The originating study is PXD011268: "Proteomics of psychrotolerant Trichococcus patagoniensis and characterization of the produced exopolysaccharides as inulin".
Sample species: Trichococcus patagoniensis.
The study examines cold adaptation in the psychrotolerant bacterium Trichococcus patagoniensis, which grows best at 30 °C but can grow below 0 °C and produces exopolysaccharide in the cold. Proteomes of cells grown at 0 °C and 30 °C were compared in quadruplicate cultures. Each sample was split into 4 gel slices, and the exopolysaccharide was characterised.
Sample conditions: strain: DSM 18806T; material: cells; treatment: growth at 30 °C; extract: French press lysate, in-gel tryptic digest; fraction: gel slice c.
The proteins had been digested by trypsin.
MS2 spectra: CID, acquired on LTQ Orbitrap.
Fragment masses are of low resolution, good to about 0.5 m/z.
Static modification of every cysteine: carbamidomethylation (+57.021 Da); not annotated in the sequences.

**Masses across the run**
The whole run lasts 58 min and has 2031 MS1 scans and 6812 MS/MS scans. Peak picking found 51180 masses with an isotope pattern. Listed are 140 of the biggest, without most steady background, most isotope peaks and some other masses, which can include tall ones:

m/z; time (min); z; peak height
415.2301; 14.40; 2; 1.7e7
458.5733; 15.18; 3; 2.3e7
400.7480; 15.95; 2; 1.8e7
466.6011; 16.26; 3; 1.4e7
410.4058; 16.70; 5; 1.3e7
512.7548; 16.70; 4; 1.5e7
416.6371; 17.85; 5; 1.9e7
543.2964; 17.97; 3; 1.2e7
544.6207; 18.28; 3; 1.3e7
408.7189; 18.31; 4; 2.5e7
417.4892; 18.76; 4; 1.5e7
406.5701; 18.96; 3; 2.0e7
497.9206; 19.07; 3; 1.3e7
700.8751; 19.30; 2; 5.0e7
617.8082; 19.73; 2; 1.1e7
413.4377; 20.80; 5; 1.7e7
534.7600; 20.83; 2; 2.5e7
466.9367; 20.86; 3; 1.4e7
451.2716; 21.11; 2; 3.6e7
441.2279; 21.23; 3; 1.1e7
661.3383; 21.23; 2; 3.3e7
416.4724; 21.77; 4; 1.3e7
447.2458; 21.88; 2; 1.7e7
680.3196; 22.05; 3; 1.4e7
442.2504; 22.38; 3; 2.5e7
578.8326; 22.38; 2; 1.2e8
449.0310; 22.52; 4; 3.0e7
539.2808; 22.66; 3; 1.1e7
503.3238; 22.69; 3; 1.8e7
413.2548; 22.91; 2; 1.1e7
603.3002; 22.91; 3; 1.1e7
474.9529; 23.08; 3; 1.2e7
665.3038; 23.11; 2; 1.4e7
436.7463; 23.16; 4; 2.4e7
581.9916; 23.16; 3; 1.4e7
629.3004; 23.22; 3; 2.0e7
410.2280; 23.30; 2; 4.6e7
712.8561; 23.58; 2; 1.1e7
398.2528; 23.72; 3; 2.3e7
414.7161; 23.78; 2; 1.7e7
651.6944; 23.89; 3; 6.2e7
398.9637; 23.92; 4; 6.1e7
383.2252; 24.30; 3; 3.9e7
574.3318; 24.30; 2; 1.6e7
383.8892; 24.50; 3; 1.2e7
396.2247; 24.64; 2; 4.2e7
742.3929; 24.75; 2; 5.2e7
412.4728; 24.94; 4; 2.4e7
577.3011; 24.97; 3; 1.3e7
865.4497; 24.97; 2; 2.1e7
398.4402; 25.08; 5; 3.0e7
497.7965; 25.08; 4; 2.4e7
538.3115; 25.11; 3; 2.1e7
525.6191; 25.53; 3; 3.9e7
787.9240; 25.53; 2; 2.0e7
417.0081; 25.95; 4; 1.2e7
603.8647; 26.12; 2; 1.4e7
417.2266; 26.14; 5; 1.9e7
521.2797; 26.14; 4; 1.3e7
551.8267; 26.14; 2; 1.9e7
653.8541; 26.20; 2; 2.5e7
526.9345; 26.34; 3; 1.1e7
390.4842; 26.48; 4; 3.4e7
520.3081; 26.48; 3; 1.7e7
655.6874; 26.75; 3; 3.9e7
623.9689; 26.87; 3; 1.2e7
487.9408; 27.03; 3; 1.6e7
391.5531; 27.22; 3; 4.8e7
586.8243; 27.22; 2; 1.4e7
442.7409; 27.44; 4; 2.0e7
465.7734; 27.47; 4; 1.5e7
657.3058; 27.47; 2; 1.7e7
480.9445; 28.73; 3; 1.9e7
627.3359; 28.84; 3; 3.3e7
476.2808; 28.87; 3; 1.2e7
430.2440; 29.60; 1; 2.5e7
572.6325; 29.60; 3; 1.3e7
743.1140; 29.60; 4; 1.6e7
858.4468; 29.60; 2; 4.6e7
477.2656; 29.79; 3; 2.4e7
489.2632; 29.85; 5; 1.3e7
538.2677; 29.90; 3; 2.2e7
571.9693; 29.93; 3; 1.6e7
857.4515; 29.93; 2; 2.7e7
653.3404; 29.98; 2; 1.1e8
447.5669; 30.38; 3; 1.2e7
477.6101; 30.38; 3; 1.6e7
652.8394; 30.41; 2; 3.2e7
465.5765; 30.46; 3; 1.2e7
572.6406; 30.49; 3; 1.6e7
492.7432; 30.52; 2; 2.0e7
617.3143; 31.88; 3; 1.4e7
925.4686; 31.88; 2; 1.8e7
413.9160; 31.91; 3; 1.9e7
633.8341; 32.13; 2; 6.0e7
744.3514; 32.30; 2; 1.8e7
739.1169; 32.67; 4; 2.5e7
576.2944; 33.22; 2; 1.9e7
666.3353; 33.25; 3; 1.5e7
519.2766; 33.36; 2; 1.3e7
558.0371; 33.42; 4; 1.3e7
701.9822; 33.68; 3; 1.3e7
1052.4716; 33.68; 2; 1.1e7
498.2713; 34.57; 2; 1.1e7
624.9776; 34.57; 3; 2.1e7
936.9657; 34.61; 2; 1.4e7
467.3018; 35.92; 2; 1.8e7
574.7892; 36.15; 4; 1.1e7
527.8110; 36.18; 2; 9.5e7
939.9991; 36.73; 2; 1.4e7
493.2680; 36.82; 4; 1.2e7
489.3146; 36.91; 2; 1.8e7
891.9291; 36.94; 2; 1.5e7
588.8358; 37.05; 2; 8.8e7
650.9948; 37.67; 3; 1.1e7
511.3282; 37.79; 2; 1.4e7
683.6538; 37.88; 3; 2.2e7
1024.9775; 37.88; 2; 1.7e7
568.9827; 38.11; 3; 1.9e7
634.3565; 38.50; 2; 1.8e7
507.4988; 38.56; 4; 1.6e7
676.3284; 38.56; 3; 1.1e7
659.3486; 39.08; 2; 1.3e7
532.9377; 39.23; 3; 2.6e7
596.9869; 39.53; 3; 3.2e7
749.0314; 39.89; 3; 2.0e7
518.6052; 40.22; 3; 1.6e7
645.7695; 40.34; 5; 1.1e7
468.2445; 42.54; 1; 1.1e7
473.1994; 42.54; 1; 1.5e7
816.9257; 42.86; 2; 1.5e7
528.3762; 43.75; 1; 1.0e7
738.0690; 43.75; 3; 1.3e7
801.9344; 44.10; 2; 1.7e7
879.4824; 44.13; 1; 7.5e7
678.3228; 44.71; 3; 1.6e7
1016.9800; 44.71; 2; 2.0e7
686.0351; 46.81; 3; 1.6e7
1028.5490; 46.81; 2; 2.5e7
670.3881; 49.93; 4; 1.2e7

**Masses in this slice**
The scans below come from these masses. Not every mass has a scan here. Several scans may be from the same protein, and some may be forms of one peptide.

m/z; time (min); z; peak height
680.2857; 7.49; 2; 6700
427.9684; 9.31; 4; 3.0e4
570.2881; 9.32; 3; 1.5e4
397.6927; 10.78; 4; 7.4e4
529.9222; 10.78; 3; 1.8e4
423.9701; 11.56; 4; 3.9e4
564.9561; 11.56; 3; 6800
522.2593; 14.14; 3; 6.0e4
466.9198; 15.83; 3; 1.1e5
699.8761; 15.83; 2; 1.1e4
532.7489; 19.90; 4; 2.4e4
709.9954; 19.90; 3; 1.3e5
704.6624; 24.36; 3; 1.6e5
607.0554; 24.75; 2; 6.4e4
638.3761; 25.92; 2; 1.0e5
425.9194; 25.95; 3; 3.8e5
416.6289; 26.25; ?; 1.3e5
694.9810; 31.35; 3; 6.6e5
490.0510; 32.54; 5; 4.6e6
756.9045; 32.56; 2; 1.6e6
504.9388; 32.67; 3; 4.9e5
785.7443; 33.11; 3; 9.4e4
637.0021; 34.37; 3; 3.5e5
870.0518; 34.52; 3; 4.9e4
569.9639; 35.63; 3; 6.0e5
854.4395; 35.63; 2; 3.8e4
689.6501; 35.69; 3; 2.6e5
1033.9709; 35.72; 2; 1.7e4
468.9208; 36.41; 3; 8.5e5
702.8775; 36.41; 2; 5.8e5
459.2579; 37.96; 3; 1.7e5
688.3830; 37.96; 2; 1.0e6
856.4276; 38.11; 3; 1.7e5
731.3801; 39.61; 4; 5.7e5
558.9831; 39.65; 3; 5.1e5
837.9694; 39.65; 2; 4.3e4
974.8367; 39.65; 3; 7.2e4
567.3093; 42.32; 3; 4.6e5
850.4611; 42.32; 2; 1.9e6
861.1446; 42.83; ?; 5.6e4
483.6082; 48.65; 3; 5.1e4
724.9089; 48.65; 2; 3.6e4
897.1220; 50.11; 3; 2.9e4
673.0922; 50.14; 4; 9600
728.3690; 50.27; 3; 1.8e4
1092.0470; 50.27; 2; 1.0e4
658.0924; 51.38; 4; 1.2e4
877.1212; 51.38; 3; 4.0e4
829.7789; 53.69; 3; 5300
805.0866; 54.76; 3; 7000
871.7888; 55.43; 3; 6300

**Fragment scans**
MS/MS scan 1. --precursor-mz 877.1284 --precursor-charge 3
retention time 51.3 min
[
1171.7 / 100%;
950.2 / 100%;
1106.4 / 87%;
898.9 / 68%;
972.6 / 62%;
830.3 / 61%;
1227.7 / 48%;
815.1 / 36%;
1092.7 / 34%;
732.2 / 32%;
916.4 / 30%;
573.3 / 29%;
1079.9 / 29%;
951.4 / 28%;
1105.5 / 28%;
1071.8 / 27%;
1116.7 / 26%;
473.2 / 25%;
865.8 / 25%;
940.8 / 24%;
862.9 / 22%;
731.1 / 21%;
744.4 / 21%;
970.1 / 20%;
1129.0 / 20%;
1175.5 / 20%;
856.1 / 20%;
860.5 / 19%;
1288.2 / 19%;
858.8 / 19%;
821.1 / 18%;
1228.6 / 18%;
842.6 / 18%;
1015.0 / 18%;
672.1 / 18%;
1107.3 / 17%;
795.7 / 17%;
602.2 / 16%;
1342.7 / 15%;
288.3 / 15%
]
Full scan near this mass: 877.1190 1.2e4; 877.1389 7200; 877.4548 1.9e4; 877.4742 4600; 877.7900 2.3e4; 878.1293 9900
Assignments: 573.3 y5, 815.1 y7 +EL, 830.3 y15^2, 865.8 y16^2 +A, 950.2 y18^2 +PA, 1071.8 y20^2 +DE, 1129.0 y21^2 +L, 602.2 b5, 731.1 b6 +E, 970.1 b9 +PAA, 1288.2 b12 +GM(ox)N, 972.6 b18^2, 1079.9 b20^2 +LT, 1171.7 b22^2 +AL, 1227.7 b23^2 +I, 940.8 y18-H2O^2, 898.9 b17-H2O^2
ID: ILFLDEPAAGM(ox)NPQETAELTALIR (confidence 90%)

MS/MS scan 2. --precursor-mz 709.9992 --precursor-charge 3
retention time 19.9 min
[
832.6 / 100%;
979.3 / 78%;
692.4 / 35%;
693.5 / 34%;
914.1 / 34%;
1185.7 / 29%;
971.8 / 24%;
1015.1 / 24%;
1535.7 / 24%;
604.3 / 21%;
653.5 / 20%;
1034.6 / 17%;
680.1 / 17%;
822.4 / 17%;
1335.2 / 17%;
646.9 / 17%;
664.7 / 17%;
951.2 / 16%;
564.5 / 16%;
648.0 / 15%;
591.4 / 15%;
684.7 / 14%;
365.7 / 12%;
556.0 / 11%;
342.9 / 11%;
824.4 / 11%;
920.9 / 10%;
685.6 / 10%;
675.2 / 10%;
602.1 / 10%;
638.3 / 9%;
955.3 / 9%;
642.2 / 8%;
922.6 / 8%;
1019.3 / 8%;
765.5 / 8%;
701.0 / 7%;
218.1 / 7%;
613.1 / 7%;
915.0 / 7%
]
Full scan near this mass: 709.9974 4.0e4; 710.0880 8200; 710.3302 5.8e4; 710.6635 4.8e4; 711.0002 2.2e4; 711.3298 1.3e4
Assignments: 822.4 y7, 832.6 y15^2, 914.1 y16^2 +Y, 979.3 y17^2 +M, 1015.1 y18^2 +A, 604.3 b11^2, 653.5 y17^3 or b12^2
ID: VAMYGDRPVAM(ox)VGCSTNQR (confidence 90%)

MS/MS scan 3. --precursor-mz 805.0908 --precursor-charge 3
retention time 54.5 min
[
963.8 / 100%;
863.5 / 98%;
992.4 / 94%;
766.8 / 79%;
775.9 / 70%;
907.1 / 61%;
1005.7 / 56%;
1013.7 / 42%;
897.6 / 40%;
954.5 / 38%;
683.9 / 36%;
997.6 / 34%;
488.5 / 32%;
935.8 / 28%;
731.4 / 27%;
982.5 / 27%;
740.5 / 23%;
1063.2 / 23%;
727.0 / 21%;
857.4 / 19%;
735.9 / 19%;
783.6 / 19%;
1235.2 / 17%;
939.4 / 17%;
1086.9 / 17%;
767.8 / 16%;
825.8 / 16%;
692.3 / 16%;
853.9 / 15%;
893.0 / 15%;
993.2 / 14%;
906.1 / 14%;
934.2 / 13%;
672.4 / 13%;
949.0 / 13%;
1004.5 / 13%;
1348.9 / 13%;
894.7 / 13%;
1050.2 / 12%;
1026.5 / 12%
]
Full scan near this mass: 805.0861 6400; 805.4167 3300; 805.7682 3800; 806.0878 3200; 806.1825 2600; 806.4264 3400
Assignments: 488.5 y4, 863.5 y7 +YVL, 853.9 y14^2, 935.8 y15^2 +Y, 992.4 y16^2 +N, 982.5 b9, 683.9 b12^2 +IDR, 740.5 b13^2 +L, 775.9 b14^2 +A, 857.4 b15^2 +Y, 907.1 b16^2 +V, 963.8 b17^2 +L, 731.4 b13-H2O^2, 954.5 b17-H2O^2 or a9
ID: ADGSVNYQM(ox)IDRLAYVLTVLR (confidence 99%)

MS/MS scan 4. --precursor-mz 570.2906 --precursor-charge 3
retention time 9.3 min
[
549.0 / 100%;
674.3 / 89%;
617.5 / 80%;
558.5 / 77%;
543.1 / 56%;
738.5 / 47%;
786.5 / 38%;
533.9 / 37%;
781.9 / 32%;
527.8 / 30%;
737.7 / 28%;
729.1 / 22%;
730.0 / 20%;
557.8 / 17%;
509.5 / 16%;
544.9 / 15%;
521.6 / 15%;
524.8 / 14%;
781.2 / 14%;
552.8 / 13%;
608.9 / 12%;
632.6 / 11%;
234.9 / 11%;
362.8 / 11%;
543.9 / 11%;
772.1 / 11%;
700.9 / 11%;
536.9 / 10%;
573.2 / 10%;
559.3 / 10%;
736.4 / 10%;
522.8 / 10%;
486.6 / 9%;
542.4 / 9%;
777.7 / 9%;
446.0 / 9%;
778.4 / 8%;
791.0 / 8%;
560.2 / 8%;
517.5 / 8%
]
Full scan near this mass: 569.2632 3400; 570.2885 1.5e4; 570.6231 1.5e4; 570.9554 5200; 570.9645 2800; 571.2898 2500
Assignments: 509.5 y8^2, 617.5 y10^2 +SE, 234.9 b2 +M(ox)S, 521.6 y13^3 or b13^3, 674.3 y11^2 or b6-H2O, 781.9 b13^2 or y13^2
ID: M(ox)SQLSETQKEEVRK (confidence 99%)

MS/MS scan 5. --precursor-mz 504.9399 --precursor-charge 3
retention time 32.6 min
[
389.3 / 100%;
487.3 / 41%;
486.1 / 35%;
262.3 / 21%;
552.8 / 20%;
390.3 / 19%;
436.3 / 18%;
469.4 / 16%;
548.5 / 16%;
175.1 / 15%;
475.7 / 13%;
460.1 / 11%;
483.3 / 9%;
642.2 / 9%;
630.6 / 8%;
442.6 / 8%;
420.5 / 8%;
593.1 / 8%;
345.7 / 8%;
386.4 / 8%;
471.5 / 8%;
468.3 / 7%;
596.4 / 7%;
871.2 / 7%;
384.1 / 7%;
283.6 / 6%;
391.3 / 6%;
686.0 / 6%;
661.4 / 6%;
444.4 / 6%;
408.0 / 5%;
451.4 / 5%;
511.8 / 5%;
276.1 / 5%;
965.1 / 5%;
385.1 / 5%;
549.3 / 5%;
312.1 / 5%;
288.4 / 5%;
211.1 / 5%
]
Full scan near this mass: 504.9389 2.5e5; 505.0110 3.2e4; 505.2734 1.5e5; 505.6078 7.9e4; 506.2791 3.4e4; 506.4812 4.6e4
Assignments: 175.1 y1 +R, 262.3 y2 +S, 661.4 y6, 436.3 y8^2 +PI, 686.0 y13^2, 642.2 b7, 483.3 b10^2 +PIL, 548.5 y5 or y11-NH3^2
ID: AAEEAGIPILSAQSR (confidence 99%)

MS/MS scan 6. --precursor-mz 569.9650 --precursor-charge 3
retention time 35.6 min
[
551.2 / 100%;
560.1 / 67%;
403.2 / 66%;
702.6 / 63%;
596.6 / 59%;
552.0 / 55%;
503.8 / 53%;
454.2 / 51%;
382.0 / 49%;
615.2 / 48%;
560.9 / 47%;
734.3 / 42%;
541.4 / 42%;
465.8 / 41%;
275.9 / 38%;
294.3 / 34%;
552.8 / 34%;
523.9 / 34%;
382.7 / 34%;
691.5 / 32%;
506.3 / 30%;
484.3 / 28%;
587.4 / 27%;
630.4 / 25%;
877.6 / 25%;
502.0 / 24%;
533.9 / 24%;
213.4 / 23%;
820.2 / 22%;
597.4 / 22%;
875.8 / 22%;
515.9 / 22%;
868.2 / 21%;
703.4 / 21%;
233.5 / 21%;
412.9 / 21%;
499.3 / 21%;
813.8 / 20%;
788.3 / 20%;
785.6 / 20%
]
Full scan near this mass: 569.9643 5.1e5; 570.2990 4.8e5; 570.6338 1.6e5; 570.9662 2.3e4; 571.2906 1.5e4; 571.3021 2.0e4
Assignments: 403.2 y3 +VER, 587.4 y5 +AL, 294.3 y5^2, 702.6 y6 +D, 734.3 y12^2, 484.3 b4, 503.8 b8^2, 703.4 y6 isotope
ID: LQNKLDYMDALVER (confidence 99%)

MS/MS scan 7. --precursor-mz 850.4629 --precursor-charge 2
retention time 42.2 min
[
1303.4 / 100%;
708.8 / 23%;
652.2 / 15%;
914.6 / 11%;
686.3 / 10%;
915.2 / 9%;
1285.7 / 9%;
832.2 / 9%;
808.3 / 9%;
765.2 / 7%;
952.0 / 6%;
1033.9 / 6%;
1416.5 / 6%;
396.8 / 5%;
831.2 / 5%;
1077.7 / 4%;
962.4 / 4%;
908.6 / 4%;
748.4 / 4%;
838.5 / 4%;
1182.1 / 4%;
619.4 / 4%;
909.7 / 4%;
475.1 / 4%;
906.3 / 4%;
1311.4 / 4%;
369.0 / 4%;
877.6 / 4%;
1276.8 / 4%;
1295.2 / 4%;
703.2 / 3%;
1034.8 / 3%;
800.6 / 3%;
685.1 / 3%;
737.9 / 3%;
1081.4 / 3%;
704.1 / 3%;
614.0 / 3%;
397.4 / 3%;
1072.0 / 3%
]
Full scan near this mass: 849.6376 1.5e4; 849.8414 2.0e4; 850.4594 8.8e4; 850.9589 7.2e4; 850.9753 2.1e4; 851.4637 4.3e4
Assignments: 619.4 y5, 748.4 y6 +E, 962.4 y8 +TL, 1303.4 y11 +PED, 652.2 y11^2, 1416.5 y12 +L, 708.8 y12^2, 397.4 b4, 1081.4 b10, 1285.7 y11-H2O
ID: VAILPEDTLETLETR (confidence 99%)

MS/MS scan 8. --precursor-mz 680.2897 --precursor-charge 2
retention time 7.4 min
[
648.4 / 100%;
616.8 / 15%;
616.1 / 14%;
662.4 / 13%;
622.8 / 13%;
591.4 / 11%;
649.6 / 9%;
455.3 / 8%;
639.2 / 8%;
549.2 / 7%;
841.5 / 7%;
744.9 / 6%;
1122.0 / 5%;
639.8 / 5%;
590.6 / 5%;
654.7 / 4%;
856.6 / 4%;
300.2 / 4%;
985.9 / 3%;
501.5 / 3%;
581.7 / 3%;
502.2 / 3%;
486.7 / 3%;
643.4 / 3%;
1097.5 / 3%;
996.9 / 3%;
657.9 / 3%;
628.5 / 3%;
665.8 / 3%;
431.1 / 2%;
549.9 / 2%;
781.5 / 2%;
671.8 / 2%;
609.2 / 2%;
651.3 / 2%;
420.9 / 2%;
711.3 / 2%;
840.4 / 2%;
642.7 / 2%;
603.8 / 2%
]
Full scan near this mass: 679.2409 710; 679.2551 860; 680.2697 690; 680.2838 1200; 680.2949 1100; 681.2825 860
Assignments: no assignments
ID: unidentified

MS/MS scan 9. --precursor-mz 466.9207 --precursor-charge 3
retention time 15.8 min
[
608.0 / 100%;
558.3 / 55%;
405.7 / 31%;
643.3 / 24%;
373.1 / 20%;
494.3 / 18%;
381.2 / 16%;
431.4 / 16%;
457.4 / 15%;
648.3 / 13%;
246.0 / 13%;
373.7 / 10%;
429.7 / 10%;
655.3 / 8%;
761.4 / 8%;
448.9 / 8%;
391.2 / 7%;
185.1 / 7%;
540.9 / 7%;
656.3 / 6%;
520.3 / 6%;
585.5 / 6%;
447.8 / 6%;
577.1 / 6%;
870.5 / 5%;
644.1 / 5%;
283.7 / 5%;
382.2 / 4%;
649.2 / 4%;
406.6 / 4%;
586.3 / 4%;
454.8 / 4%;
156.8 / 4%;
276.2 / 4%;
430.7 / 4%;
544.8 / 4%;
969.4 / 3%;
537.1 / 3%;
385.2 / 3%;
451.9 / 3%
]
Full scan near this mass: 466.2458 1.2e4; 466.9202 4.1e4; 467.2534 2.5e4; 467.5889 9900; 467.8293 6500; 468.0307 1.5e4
Assignments: 246.0 y2 +AR, 429.7 y8^2, 494.3 y9^2 +E, 558.3 y10^2 +Q, 608.0 y11^2 +V, 405.7 y11^3, 643.3 y12^2 +A, 185.1 b2 +LA, 577.1 b11^2, 969.4 y9-H2O
ID: LAVQEGINRGDAR (confidence 99%)

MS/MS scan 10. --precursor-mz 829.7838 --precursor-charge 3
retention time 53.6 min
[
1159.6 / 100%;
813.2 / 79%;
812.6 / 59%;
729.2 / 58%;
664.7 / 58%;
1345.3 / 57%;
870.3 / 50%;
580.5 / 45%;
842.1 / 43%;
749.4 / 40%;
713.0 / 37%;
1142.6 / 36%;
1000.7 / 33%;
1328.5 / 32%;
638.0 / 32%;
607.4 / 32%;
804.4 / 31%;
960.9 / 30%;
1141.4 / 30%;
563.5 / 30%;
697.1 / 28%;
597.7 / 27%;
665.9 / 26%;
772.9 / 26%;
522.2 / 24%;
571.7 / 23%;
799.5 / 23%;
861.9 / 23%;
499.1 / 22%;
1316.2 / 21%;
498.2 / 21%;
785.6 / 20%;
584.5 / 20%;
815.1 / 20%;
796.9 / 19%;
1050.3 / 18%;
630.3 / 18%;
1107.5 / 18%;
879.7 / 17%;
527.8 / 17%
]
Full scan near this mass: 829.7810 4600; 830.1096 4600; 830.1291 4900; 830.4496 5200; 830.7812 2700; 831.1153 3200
Assignments: 749.4 y7, 1159.6 y11, 580.5 y11^2, 638.0 y12^2 +D, 772.9 y15^2 +QAA, 879.7 y17^2 +LT, 499.1 b4, 630.3 b5 +M, 729.2 b6 +V, 842.1 b7 +L, 607.4 b11^2, 1328.5 b12 +D, 664.7 b12^2, 713.0 b13^2 +P, 813.2 b15^2 +TV, 870.3 b16^2 +L, 1000.7 b18^2 +FD, 1107.5 b20^2 +VL, 804.4 b15-H2O^2, 1142.6 b21^2 or b10
ID: NKQQMVLTQAADPTVLFDVLAGK (confidence 99%)

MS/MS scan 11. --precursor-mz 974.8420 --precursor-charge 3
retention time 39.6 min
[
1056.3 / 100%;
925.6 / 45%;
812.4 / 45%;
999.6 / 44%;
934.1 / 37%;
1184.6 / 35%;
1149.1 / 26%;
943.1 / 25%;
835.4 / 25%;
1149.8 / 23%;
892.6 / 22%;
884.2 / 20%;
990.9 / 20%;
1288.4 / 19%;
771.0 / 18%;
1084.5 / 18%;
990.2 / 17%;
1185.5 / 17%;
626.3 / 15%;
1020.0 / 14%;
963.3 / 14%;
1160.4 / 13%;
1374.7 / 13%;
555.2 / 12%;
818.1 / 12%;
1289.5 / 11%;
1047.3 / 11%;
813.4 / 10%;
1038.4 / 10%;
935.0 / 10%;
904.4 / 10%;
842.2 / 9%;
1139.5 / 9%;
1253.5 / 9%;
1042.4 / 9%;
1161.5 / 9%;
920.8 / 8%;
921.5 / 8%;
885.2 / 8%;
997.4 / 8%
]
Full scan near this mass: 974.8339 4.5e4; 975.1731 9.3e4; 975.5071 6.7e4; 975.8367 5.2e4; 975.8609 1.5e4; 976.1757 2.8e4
Assignments: 555.2 y5, 626.3 y6 +A, 812.4 y8 +GE, 925.6 y9 +I, 1038.4 y10 +L, 1139.5 y11 +T, 1253.5 y12 +N, 818.1 y15^2 +HDE, 963.3 y17^2 +YQ, 1020.0 y18^2 +L, 842.2 y22^3, 884.2 b8, 997.4 b9 +L, 1160.4 b10 +Y, 1288.4 b11 +Q, 771.0 b13^2 +HD, 835.4 b14^2 +E, 892.6 b15^2 +N, 943.1 b16^2 +T, 999.6 b17^2 +L, 1056.3 b18^2 +I, 1084.5 b19^2 +G, 1149.1 b20^2 +E, 1184.6 b21^2 +A, 1374.7 b25^2, 934.1 b16-H2O^2, 813.4 y8 isotope, 885.2 b8 isotope, 1161.5 b10 isotope, 1289.5 b11 isotope
ID: LVADDRVDLYQHDENTLIGEAPGILR (confidence 99%)

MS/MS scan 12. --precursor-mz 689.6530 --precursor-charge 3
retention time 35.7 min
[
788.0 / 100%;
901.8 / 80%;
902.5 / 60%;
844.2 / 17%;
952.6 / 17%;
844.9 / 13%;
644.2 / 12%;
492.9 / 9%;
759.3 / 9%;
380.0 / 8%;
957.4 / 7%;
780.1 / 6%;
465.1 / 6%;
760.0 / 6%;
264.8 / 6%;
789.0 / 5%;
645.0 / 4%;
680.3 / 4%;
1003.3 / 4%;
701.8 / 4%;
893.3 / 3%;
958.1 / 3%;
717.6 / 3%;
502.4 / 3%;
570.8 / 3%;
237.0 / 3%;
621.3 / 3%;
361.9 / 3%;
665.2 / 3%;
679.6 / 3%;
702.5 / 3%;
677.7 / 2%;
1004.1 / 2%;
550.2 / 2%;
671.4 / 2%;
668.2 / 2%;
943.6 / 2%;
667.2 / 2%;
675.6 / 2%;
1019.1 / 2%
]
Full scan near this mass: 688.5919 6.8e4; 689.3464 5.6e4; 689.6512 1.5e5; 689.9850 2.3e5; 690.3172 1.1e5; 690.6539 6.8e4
Assignments: 1003.3 y9, 570.8 y10^2 +H, 644.2 y11^2 +F, 759.3 y13^2 +DD, 788.0 y14^2 +G, 844.2 y15^2 +L, 901.8 y16^2 +D, 952.6 y17^2 +T, 264.8 b2 +YT, 380.0 b3 +D, 492.9 b4 +L, 550.2 b5 +G, 780.1 b7 +DD, 361.9 b3-H2O, 237.0 a2, 465.1 a4, 1004.1 y9 isotope
ID: YTDLGDDFHPQLVMACGK (confidence 99%)

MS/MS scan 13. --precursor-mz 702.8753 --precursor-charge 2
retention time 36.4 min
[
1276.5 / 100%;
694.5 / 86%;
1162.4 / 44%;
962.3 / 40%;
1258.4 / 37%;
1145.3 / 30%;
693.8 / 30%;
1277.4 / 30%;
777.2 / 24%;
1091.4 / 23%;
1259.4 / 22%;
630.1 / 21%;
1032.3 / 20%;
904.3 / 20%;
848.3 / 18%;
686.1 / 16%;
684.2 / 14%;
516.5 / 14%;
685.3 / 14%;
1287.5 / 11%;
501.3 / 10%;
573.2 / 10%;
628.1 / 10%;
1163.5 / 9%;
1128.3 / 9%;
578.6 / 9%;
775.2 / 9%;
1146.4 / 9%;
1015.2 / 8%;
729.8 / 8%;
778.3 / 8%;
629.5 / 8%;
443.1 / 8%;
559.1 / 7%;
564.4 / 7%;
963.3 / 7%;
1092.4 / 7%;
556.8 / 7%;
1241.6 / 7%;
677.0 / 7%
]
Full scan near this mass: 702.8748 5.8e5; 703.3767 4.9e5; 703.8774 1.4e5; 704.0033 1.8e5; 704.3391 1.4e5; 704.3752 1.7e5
Assignments: 501.3 y4, 630.1 y5 +E, 777.2 y6 +F, 848.3 y7 +A, 962.3 y8 +N, 1091.4 y9 +E, 1162.4 y10 +A, 1276.5 y11 +N, 443.1 b4, 628.1 b6 +NA, 775.2 b7 +F, 904.3 b8 +E, 1032.3 b9 +Q, 1145.3 b10 +L, 1258.4 b11 +L, 1128.3 b10-NH3, 1241.6 b11-NH3, 693.8 parent-H2O^2, 694.5 parent-NH3^2, 778.3 y6 isotope, 963.3 y8 isotope, 1092.4 y9 isotope, 1146.4 b10 isotope, 1163.5 y10 isotope, 1277.4 y11 isotope
ID: KNAENAFEQLLK (confidence 99%)

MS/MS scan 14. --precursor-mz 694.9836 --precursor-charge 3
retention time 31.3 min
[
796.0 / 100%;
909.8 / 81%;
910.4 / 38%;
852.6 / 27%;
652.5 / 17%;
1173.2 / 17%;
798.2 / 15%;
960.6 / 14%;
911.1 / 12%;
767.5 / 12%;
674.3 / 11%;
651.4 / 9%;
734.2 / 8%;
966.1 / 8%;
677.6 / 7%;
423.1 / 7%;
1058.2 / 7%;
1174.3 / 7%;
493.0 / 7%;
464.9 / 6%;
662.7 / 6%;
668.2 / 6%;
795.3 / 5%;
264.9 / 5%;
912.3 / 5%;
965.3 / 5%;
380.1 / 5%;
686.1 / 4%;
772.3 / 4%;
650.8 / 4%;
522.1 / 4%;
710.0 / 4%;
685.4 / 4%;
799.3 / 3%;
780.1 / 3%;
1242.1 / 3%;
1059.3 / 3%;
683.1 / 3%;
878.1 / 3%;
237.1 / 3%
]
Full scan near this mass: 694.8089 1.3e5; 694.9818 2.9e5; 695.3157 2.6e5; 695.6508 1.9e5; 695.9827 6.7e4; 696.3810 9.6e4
Against scan 12, the neutral mass is about 15.99 Da heavier. Recurring here: that scan's b3 and b7. Moved by the same mass, divided by the ion's charge: scan 12's y11^2 to 652.5, y13^2 to 767.5, y14^2 to 796.0, y15^2 to 852.6, y16^2 to 909.8.
Assignments: 652.5 y11^2, 710.0 y12^2 +D, 767.5 y13^2 +D, 796.0 y14^2 +G, 852.6 y15^2 +L, 909.8 y16^2 +D, 960.6 y17^2 +T, 380.1 b3 +YTD, 780.1 b7, 237.1 a2
ID: YTDLGDDFHPQLVM(ox)ACGK (confidence 90%)

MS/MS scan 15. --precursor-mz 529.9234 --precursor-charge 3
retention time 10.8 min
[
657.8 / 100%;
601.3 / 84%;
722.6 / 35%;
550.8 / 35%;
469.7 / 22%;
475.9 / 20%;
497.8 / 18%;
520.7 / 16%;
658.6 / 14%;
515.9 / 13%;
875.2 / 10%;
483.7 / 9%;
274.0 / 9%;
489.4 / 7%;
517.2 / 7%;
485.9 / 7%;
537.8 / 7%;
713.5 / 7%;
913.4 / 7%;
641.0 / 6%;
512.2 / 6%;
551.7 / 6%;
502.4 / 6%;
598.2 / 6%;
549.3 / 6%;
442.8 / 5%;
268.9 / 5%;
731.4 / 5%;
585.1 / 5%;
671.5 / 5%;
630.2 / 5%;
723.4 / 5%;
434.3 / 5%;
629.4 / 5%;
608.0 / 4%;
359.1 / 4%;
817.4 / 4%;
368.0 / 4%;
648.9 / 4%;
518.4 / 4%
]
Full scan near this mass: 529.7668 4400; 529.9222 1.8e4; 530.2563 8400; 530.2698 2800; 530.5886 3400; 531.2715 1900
Assignments: 502.4 y8^2, 550.8 y9^2 +P, 601.3 y10^2 +T, 657.8 y11^2 +I, 722.6 y12^2 +E, 274.0 b3 or y4^2
ID: SGEITPEEAQHHPR (confidence 90%)

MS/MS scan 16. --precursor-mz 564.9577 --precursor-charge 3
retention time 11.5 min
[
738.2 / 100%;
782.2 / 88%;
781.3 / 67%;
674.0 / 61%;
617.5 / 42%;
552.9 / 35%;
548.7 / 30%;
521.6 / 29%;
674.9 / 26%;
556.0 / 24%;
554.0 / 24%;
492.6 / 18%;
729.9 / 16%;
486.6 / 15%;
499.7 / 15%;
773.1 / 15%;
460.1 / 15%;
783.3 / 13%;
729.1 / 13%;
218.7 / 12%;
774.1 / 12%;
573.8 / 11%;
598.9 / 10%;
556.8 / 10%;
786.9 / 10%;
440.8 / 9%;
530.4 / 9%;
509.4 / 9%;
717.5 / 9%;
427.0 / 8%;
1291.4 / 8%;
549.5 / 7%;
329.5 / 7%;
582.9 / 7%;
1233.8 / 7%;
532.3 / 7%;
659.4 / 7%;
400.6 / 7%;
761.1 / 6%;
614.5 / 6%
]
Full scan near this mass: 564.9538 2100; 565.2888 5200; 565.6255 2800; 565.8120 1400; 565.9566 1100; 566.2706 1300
Assignments: 509.4 y8^2, 573.8 y9^2 +E, 1233.8 y10 +S, 617.5 y10^2, 674.0 y11^2 +L, 738.2 y12^2 +Q, 492.6 y12^3, 781.3 y13^2 +S, 521.6 y13^3, 460.1 b4, 1291.4 b11, 729.1 y12-H2O^2, 659.4 b6-NH3
ID: MSQLSETQKEEVRK (confidence 99%)

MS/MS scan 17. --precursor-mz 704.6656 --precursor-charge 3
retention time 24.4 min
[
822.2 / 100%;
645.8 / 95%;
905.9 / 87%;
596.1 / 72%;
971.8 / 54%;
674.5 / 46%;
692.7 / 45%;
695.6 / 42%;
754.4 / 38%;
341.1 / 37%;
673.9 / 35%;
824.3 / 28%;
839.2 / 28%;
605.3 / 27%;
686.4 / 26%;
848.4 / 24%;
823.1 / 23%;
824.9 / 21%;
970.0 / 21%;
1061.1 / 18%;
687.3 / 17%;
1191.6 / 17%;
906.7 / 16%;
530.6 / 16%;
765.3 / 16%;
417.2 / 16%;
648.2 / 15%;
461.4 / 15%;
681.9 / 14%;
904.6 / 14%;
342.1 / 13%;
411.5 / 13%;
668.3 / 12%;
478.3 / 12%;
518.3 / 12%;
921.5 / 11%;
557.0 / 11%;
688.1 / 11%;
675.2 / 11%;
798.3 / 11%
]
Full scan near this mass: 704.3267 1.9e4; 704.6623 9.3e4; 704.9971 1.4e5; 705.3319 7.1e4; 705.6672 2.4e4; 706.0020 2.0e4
Relative to scan 2, the neutral mass is about 16.00 Da lighter. The peaks in common include that scan's y7. Shifted by that mass, divided by the ion's charge: that scan's b11^2 to 596.1, y15^2 to 824.3, y17^2 to 971.8.
Assignments: 417.2 y3 +NQR, 518.3 y4 +T, 605.3 y5 +S, 765.3 y6 +C, 822.2 y7 +G, 921.5 y8 +V, 461.4 y8^2, 824.3 y15^2, 971.8 y17^2 +MY, 648.2 y17^3, 530.6 b10^2, 1191.6 b11 +M, 596.1 b11^2, 645.8 b12^2 +V, 674.5 b13^2 +G, 754.4 b14^2 +C, 798.3 b15^2 +S, 848.4 b16^2 +T, 905.9 y16^2 or b17^2, 823.1 y7 isotope
ID: VAMYGDRPVAMVGCSTNQR (confidence 99%)

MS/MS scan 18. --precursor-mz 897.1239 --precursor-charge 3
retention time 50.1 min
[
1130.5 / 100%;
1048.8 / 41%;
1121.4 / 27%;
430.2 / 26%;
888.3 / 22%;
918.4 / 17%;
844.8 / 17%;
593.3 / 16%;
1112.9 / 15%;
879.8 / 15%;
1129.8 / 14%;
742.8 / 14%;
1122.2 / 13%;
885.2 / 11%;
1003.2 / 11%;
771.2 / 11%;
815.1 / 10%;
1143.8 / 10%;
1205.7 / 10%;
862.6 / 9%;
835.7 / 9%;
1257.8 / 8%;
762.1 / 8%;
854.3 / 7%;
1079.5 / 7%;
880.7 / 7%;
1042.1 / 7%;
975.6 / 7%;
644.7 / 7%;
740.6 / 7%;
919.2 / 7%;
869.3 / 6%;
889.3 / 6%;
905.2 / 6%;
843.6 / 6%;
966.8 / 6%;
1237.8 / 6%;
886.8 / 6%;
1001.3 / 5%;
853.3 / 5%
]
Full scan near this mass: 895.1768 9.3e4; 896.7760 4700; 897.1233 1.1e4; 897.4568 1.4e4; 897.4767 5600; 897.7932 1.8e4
Assignments: 430.2 y4, 593.3 y5 +Y, 854.3 y7 +NF, 1001.3 y8 +F, 1205.7 y10 +GF, 1079.5 y19^2, 1143.8 y20^2 +E, 888.3 b8, 742.8 b14^2, 771.2 b15^2 +G, 844.8 b16^2 +F, 918.4 b17^2 +F, 975.6 b18^2 +N, 1048.8 b19^2 +F, 1130.5 b20^2 +Y, 1121.4 b20-H2O^2, 889.3 b8 isotope
ID: ITTSEISRPGVELTGFFNFYPSAR (confidence 99%)

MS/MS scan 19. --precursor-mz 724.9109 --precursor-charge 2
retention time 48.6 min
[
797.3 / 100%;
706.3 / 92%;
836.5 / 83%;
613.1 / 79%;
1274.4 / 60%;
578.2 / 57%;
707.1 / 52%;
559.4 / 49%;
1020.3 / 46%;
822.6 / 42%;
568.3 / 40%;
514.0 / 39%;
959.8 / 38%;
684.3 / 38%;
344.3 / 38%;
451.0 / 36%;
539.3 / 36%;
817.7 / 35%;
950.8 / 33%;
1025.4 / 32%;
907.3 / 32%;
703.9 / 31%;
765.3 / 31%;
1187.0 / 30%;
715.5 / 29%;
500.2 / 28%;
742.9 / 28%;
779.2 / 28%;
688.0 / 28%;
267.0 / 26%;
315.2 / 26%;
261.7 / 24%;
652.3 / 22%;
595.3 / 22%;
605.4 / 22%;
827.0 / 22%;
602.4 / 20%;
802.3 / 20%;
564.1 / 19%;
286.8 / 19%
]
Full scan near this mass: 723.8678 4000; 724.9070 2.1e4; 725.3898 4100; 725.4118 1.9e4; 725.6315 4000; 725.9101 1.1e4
Assignments: 652.3 y5, 765.3 y6 +I, 836.5 y7 +A, 907.3 y8 +A, 1020.3 y9 +I, 613.1 b6, 684.3 b7 +A, 797.3 b8 +I, 1274.4 b12, 595.3 b6-H2O, 779.2 b8-H2O, 715.5 parent-H2O^2
ID: LDTVIAAIYNISR (confidence 99%)

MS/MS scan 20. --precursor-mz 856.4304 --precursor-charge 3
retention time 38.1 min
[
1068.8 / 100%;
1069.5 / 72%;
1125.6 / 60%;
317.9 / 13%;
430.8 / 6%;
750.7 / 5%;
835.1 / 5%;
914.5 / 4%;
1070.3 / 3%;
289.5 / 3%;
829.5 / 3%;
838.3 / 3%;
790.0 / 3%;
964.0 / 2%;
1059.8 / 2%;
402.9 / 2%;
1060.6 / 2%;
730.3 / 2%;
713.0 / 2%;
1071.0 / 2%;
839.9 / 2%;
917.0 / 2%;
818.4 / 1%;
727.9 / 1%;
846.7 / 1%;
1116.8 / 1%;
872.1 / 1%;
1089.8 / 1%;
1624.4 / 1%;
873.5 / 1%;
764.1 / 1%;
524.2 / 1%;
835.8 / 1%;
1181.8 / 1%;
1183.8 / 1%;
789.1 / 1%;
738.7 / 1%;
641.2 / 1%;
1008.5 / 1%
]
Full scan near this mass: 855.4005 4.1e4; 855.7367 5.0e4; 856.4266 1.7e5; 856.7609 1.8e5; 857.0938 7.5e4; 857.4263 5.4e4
Assignments: 914.5 y16^2, 964.0 y17^2 +V, 1068.8 y19^2 +PI, 1125.6 y20^2 +I, 750.7 y20^3, 317.9 b3 +M(ox)GI
ID: M(ox)GIIPIVNENDAVSVEELDHQTK (confidence 60%)

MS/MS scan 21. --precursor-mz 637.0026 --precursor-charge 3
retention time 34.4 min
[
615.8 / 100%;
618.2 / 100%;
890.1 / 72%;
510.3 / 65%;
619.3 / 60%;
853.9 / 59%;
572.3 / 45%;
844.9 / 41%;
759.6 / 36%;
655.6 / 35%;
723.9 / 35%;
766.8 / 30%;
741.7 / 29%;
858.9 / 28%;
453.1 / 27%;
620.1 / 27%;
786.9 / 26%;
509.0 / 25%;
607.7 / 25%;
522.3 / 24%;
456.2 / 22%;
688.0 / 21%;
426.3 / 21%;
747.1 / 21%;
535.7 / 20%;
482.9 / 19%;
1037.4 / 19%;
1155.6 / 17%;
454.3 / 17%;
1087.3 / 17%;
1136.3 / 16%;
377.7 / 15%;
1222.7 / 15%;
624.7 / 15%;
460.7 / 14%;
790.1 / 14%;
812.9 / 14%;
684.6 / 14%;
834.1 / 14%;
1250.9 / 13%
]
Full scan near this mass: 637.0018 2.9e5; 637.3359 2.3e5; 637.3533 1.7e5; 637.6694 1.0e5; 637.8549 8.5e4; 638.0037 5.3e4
Assignments: no assignments
ID: unknown

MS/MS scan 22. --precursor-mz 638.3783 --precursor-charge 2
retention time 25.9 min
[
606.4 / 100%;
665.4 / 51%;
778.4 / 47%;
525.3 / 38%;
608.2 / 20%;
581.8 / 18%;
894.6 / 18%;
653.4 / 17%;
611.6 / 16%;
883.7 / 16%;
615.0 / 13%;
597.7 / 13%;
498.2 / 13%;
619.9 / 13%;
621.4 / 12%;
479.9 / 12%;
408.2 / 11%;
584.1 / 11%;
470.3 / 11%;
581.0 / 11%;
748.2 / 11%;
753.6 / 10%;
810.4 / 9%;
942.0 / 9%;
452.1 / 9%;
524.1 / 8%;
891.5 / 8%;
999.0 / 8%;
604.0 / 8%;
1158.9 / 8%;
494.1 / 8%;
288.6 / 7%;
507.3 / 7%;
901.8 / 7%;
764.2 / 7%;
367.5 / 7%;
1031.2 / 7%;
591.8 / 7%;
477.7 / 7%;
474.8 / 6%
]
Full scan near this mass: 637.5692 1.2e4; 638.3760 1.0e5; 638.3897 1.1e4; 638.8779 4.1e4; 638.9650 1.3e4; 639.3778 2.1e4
Assignments: 507.3 y4, 608.2 y5 +T, 665.4 y6 +G, 778.4 y7 +I, 891.5 y8 +L, 525.3 y10^2 +GT, 581.8 y11^2 +L, 498.2 b5, 611.6 b6 +I, 367.5 b4-H2O, 470.3 a5
ID: ILGTLIGTGM(ox)KR (confidence 99%)

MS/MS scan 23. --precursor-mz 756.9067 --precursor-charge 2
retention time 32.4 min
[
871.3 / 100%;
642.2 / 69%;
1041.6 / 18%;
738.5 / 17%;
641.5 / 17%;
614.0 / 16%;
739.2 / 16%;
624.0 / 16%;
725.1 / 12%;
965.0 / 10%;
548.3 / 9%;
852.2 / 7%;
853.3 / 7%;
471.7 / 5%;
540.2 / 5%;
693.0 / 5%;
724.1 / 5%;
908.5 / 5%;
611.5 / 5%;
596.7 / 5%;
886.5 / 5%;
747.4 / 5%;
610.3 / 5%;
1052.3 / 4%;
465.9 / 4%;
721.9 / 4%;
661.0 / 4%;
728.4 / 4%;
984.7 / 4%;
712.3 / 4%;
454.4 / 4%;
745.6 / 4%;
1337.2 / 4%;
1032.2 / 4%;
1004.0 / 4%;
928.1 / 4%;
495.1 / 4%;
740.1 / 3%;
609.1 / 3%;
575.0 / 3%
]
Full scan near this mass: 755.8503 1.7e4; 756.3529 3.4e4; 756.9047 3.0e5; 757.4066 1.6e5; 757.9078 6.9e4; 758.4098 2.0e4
Assignments: 871.3 y8, 1041.6 y10 +GI, 642.2 b7, 739.2 b8 +P, 852.2 b9 +I, 1052.3 b11 +LS, 624.0 b7-H2O, 740.1 b8 isotope
ID: AAEEAGIPILSAQSR (confidence 99%)

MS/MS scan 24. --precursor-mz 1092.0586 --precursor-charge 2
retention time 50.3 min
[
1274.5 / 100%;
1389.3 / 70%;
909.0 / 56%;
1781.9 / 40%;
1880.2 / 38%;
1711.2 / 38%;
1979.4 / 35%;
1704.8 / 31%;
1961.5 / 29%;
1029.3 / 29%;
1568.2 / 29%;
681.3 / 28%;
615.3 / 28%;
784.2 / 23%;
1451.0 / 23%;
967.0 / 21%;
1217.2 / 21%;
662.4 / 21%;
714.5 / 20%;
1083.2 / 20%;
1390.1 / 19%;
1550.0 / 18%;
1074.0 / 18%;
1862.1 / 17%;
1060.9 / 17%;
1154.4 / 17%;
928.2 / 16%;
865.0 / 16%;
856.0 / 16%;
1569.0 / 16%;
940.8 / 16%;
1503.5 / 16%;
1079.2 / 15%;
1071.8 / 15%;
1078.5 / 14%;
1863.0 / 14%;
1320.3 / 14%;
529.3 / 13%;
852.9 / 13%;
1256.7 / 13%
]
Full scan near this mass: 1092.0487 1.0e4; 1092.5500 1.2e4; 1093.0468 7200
Assignments: 615.3 y7, 714.5 y8 +V, 928.2 y10 +TL, 1029.3 y11 +T, 1274.5 y14 +GMG, 1389.3 y15 +D, 1704.8 y18 +SDL, 852.9 y18^2, 681.3 b6, 909.0 b8 +LD, 1154.4 b11 +GMG, 1781.9 b18, 1256.7 y14-H2O, 1079.2 b10-H2O, 1083.2 parent-H2O^2
ID: SLDYSDLDGMGTTLVAAAVVGK (confidence 99%)

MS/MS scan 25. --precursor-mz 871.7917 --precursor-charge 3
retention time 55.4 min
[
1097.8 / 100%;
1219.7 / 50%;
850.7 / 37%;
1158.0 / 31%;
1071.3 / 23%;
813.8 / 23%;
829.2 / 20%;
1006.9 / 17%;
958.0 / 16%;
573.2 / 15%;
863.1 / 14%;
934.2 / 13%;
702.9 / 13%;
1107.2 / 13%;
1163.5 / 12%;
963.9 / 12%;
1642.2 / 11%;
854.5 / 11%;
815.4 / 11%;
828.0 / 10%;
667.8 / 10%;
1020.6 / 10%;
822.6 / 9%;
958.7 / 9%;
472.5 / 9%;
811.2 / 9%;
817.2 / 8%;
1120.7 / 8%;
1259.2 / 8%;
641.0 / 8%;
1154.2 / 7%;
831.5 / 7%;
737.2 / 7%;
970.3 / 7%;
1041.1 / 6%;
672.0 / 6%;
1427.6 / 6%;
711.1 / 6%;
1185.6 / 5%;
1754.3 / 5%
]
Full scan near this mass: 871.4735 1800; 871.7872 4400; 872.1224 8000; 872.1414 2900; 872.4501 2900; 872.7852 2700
Relative to scan 1, the neutral mass is about 16.01 Da lighter. Shared peaks include that scan's y5 and y7. Moved by the same mass, divided by the ion's charge: scan 1's b22^2 to 1163.5, b23^2 to 1219.7, y15^2 to 822.6, y21^2 to 1120.7.
Assignments: 573.2 y5, 815.4 y7 +EL, 822.6 y15^2, 1006.9 y19^2, 1120.7 y21^2 +LD, 1071.3 b20^2, 1107.2 b21^2 +A, 1163.5 b22^2 +L, 1219.7 b23^2 +I, 1097.8 b21-H2O^2
ID: ILFLDEPAAGMNPQETAELTALIR (confidence 90%)

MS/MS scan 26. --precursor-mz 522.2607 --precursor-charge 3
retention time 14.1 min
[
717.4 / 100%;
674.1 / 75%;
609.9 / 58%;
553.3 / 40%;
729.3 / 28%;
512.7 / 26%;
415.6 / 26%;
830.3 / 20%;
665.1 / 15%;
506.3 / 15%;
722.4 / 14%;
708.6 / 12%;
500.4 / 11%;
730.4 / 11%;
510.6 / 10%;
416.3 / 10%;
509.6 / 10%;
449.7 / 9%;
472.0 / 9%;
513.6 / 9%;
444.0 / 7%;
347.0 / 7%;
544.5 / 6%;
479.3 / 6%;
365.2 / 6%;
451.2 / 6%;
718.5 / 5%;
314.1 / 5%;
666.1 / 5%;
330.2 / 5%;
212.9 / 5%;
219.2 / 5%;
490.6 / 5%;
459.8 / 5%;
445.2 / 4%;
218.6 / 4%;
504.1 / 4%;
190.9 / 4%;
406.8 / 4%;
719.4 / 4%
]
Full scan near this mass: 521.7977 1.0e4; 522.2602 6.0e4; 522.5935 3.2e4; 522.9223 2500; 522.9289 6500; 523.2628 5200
Relative to scan 16, this peptide measures about 128.09 Da lighter. Shifted by that mass, divided by the ion's charge: scan 16's y9^2 to 509.6 (y8^2 here), y10^2 to 553.3 (y9^2 here), y11^2 to 609.9 (y10^2 here), y12^2 to 674.1 (y11^2 here), y12^3 to 449.7 (y11^3 here).
Assignments: 509.6 y8^2, 553.3 y9^2 +S, 609.9 y10^2 +L, 674.1 y11^2 +Q, 449.7 y11^3, 717.4 y12^2 +S, 219.2 b2 +MS, 347.0 b3 +Q, 665.1 y11-H2O^2, 708.6 y12-H2O^2
ID: MSQLSETQKEEVR (confidence 99%)

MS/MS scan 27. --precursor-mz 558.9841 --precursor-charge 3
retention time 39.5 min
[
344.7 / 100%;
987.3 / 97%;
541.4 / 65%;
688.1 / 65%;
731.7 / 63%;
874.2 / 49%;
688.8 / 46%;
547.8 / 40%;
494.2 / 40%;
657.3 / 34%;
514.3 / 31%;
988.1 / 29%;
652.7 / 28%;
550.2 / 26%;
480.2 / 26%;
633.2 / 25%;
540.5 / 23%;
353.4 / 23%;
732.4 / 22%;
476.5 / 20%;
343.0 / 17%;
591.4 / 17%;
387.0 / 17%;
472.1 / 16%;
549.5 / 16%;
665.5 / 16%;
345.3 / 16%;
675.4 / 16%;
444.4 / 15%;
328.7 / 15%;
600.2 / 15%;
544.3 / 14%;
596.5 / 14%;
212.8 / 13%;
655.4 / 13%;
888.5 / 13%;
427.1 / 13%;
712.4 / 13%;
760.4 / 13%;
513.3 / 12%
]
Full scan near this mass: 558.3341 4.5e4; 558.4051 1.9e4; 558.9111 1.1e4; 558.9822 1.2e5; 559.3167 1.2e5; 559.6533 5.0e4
Assignments: 476.5 y4, 591.4 y5 +D, 688.8 y6 +P, 550.2 y10^2, 731.7 y13^2 +NIH, 494.2 b9^2
ID: IVNIHPSLLPDFPGR (confidence 99%)

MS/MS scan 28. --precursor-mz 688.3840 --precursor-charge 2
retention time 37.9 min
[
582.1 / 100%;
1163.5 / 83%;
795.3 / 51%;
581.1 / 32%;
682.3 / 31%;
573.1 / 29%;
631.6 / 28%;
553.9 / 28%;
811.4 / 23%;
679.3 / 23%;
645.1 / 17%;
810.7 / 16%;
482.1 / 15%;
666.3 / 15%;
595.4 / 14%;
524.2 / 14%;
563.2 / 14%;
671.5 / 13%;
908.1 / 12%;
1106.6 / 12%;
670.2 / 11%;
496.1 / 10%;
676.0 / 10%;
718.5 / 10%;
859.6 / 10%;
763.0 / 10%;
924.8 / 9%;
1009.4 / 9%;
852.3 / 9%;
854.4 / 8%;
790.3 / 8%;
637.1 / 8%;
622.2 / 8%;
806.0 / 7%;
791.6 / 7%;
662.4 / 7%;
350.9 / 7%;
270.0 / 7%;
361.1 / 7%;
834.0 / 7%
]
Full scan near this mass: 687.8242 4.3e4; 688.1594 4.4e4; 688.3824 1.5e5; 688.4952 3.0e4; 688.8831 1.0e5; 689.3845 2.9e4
Assignments: 361.1 y3 +ADR, 524.2 y4 +Y, 595.4 y5 +A, 682.3 y6 +S, 795.3 y7 +L, 1009.4 y9 +TL, 1106.6 y10 +P, 553.9 y10^2, 1163.5 y11 +G, 582.1 y11^2, 270.0 b3 +IVG, 581.1 b6 +PTL, 852.3 b9 +LSA, 563.2 b6-H2O, 679.3 parent-H2O^2
ID: IVGPTLLSAYADR (confidence 99%)

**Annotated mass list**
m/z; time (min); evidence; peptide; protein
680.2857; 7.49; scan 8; unknown; -
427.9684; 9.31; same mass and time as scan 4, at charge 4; M(ox)SQLSETQKEEVRK; Acetyltransferase (GNAT) family protein (A0A2T5IM43)
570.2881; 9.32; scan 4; M(ox)SQLSETQKEEVRK; Acetyltransferase (GNAT) family protein (A0A2T5IM43)
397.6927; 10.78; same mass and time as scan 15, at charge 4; SGEITPEEAQHHPR; protein-serine/threonine phosphatase (A0A2T5IRH3)
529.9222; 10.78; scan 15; SGEITPEEAQHHPR; protein-serine/threonine phosphatase (A0A2T5IRH3)
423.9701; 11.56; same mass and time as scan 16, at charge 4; MSQLSETQKEEVRK; Acetyltransferase (GNAT) family protein (A0A2T5IM43)
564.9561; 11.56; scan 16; MSQLSETQKEEVRK; Acetyltransferase (GNAT) family protein (A0A2T5IM43)
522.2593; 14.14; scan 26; MSQLSETQKEEVR; Acetyltransferase (GNAT) family protein (A0A2T5IM43)
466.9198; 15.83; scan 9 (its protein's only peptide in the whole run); LAVQEGINRGDAR; Trk system potassium uptake protein TrkH (A0A2T5IEH1) (rests on one peptide)
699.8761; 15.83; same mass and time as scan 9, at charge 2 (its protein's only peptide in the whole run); LAVQEGINRGDAR; Trk system potassium uptake protein TrkH (A0A2T5IEH1) (rests on one peptide)
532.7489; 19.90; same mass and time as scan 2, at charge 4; VAMYGDRPVAM(ox)VGCSTNQR; Acetyltransferase (GNAT) family protein (A0A2T5IM43)
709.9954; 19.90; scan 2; VAMYGDRPVAM(ox)VGCSTNQR; Acetyltransferase (GNAT) family protein (A0A2T5IM43)
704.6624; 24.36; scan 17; VAMYGDRPVAMVGCSTNQR; Acetyltransferase (GNAT) family protein (A0A2T5IM43)
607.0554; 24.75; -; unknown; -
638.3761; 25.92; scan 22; ILGTLIGTGM(ox)KR; RNA-binding protein YlmH (A0A2T5IR63)
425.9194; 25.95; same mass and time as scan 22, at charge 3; ILGTLIGTGM(ox)KR; RNA-binding protein YlmH (A0A2T5IR63)
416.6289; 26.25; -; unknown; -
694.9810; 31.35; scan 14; YTDLGDDFHPQLVM(ox)ACGK; Glycosyl transferase family 2 (A0A2T5IQD1)
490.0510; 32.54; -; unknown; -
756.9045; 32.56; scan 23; AAEEAGIPILSAQSR; hprK
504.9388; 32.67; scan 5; AAEEAGIPILSAQSR; hprK
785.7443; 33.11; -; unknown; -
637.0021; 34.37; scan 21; unknown; -
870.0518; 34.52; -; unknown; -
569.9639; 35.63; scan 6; LQNKLDYMDALVER; Glycosyl transferase family 2 (A0A2T5IQD1)
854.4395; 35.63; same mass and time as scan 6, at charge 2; LQNKLDYMDALVER; Glycosyl transferase family 2 (A0A2T5IQD1)
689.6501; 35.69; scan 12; YTDLGDDFHPQLVMACGK; Glycosyl transferase family 2 (A0A2T5IQD1)
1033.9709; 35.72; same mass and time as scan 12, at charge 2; YTDLGDDFHPQLVMACGK; Glycosyl transferase family 2 (A0A2T5IQD1)
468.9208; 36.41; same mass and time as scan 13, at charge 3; KNAENAFEQLLK; proB
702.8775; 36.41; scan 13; KNAENAFEQLLK; proB
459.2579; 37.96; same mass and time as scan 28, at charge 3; IVGPTLLSAYADR; purN
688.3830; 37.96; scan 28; IVGPTLLSAYADR; purN
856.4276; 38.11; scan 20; M(ox)GIIPIVNENDAVSVEELDHQTK (uncertain); proB, if the peptide is right
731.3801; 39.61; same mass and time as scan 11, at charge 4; LVADDRVDLYQHDENTLIGEAPGILR; hprK
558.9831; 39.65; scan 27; IVNIHPSLLPDFPGR; purN
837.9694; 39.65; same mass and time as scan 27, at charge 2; IVNIHPSLLPDFPGR; purN
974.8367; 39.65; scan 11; LVADDRVDLYQHDENTLIGEAPGILR; hprK
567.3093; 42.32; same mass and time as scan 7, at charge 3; VAILPEDTLETLETR; purN
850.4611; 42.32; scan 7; VAILPEDTLETLETR; purN
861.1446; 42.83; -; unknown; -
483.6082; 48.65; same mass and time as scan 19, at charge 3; LDTVIAAIYNISR; RNA-binding protein YlmH (A0A2T5IR63)
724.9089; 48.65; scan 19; LDTVIAAIYNISR; RNA-binding protein YlmH (A0A2T5IR63)
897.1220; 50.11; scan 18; ITTSEISRPGVELTGFFNFYPSAR; hprK
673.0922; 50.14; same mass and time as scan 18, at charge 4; ITTSEISRPGVELTGFFNFYPSAR; hprK
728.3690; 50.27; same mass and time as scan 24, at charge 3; SLDYSDLDGMGTTLVAAAVVGK; protein-serine/threonine phosphatase (A0A2T5IRH3)
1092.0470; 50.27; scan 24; SLDYSDLDGMGTTLVAAAVVGK; protein-serine/threonine phosphatase (A0A2T5IRH3)
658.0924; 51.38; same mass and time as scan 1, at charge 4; ILFLDEPAAGM(ox)NPQETAELTALIR; Amino acid/amide ABC transporter ATP-binding protein 1 (HAAT family) (A0A2T5IMC4)
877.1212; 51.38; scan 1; ILFLDEPAAGM(ox)NPQETAELTALIR; Amino acid/amide ABC transporter ATP-binding protein 1 (HAAT family) (A0A2T5IMC4)
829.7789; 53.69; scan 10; NKQQMVLTQAADPTVLFDVLAGK; proB
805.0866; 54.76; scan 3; ADGSVNYQM(ox)IDRLAYVLTVLR; proB
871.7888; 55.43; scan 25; ILFLDEPAAGMNPQETAELTALIR; Amino acid/amide ABC transporter ATP-binding protein 1 (HAAT family) (A0A2T5IMC4)

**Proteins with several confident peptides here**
- Scans 2, 4, 16, 17 and 26: 3 peptides of Acetyltransferase (GNAT) family protein (C8U37_10623, A0A2T5IM43). These scans cover residues 9-22 and 57-75 of its 203 residues.
- Scans 3, 10 and 13: 3 peptides of Glutamate 5-kinase (proB, A0A2T5IFU8). These scans cover residues 26-46, 122-133 and 238-260 of its 271 residues. Scan 20 may belong here too.
- Scans 5, 11, 18 and 23: 3 peptides of HPr kinase/phosphorylase (hprK, A0A2T5IMG9). These scans cover residues 29-52, 102-116 and 174-199 of its 312 residues.
- Scans 6, 12 and 14: 2 peptides of Glycosyl transferase family 2 (C8U37_102138, A0A2T5IQD1). These scans cover residues 148-165 and 224-237 of its 324 residues.
- Scans 7, 27 and 28: 3 peptides of Phosphoribosylglycinamide formyltransferase (purN, A0A2T5IIH3). These scans cover residues 91-118 and 154-168 of its 190 residues.
- Scans 15 and 24: 2 peptides of protein-serine/threonine phosphatase (C8U37_101262, A0A2T5IRH3). These scans cover residues 89-110 and 146-159 of its 255 residues.
- Scans 19 and 22: 2 peptides of RNA-binding protein YlmH (C8U37_101125, A0A2T5IR63). These scans cover residues 107-118 and 184-196 of its 259 residues.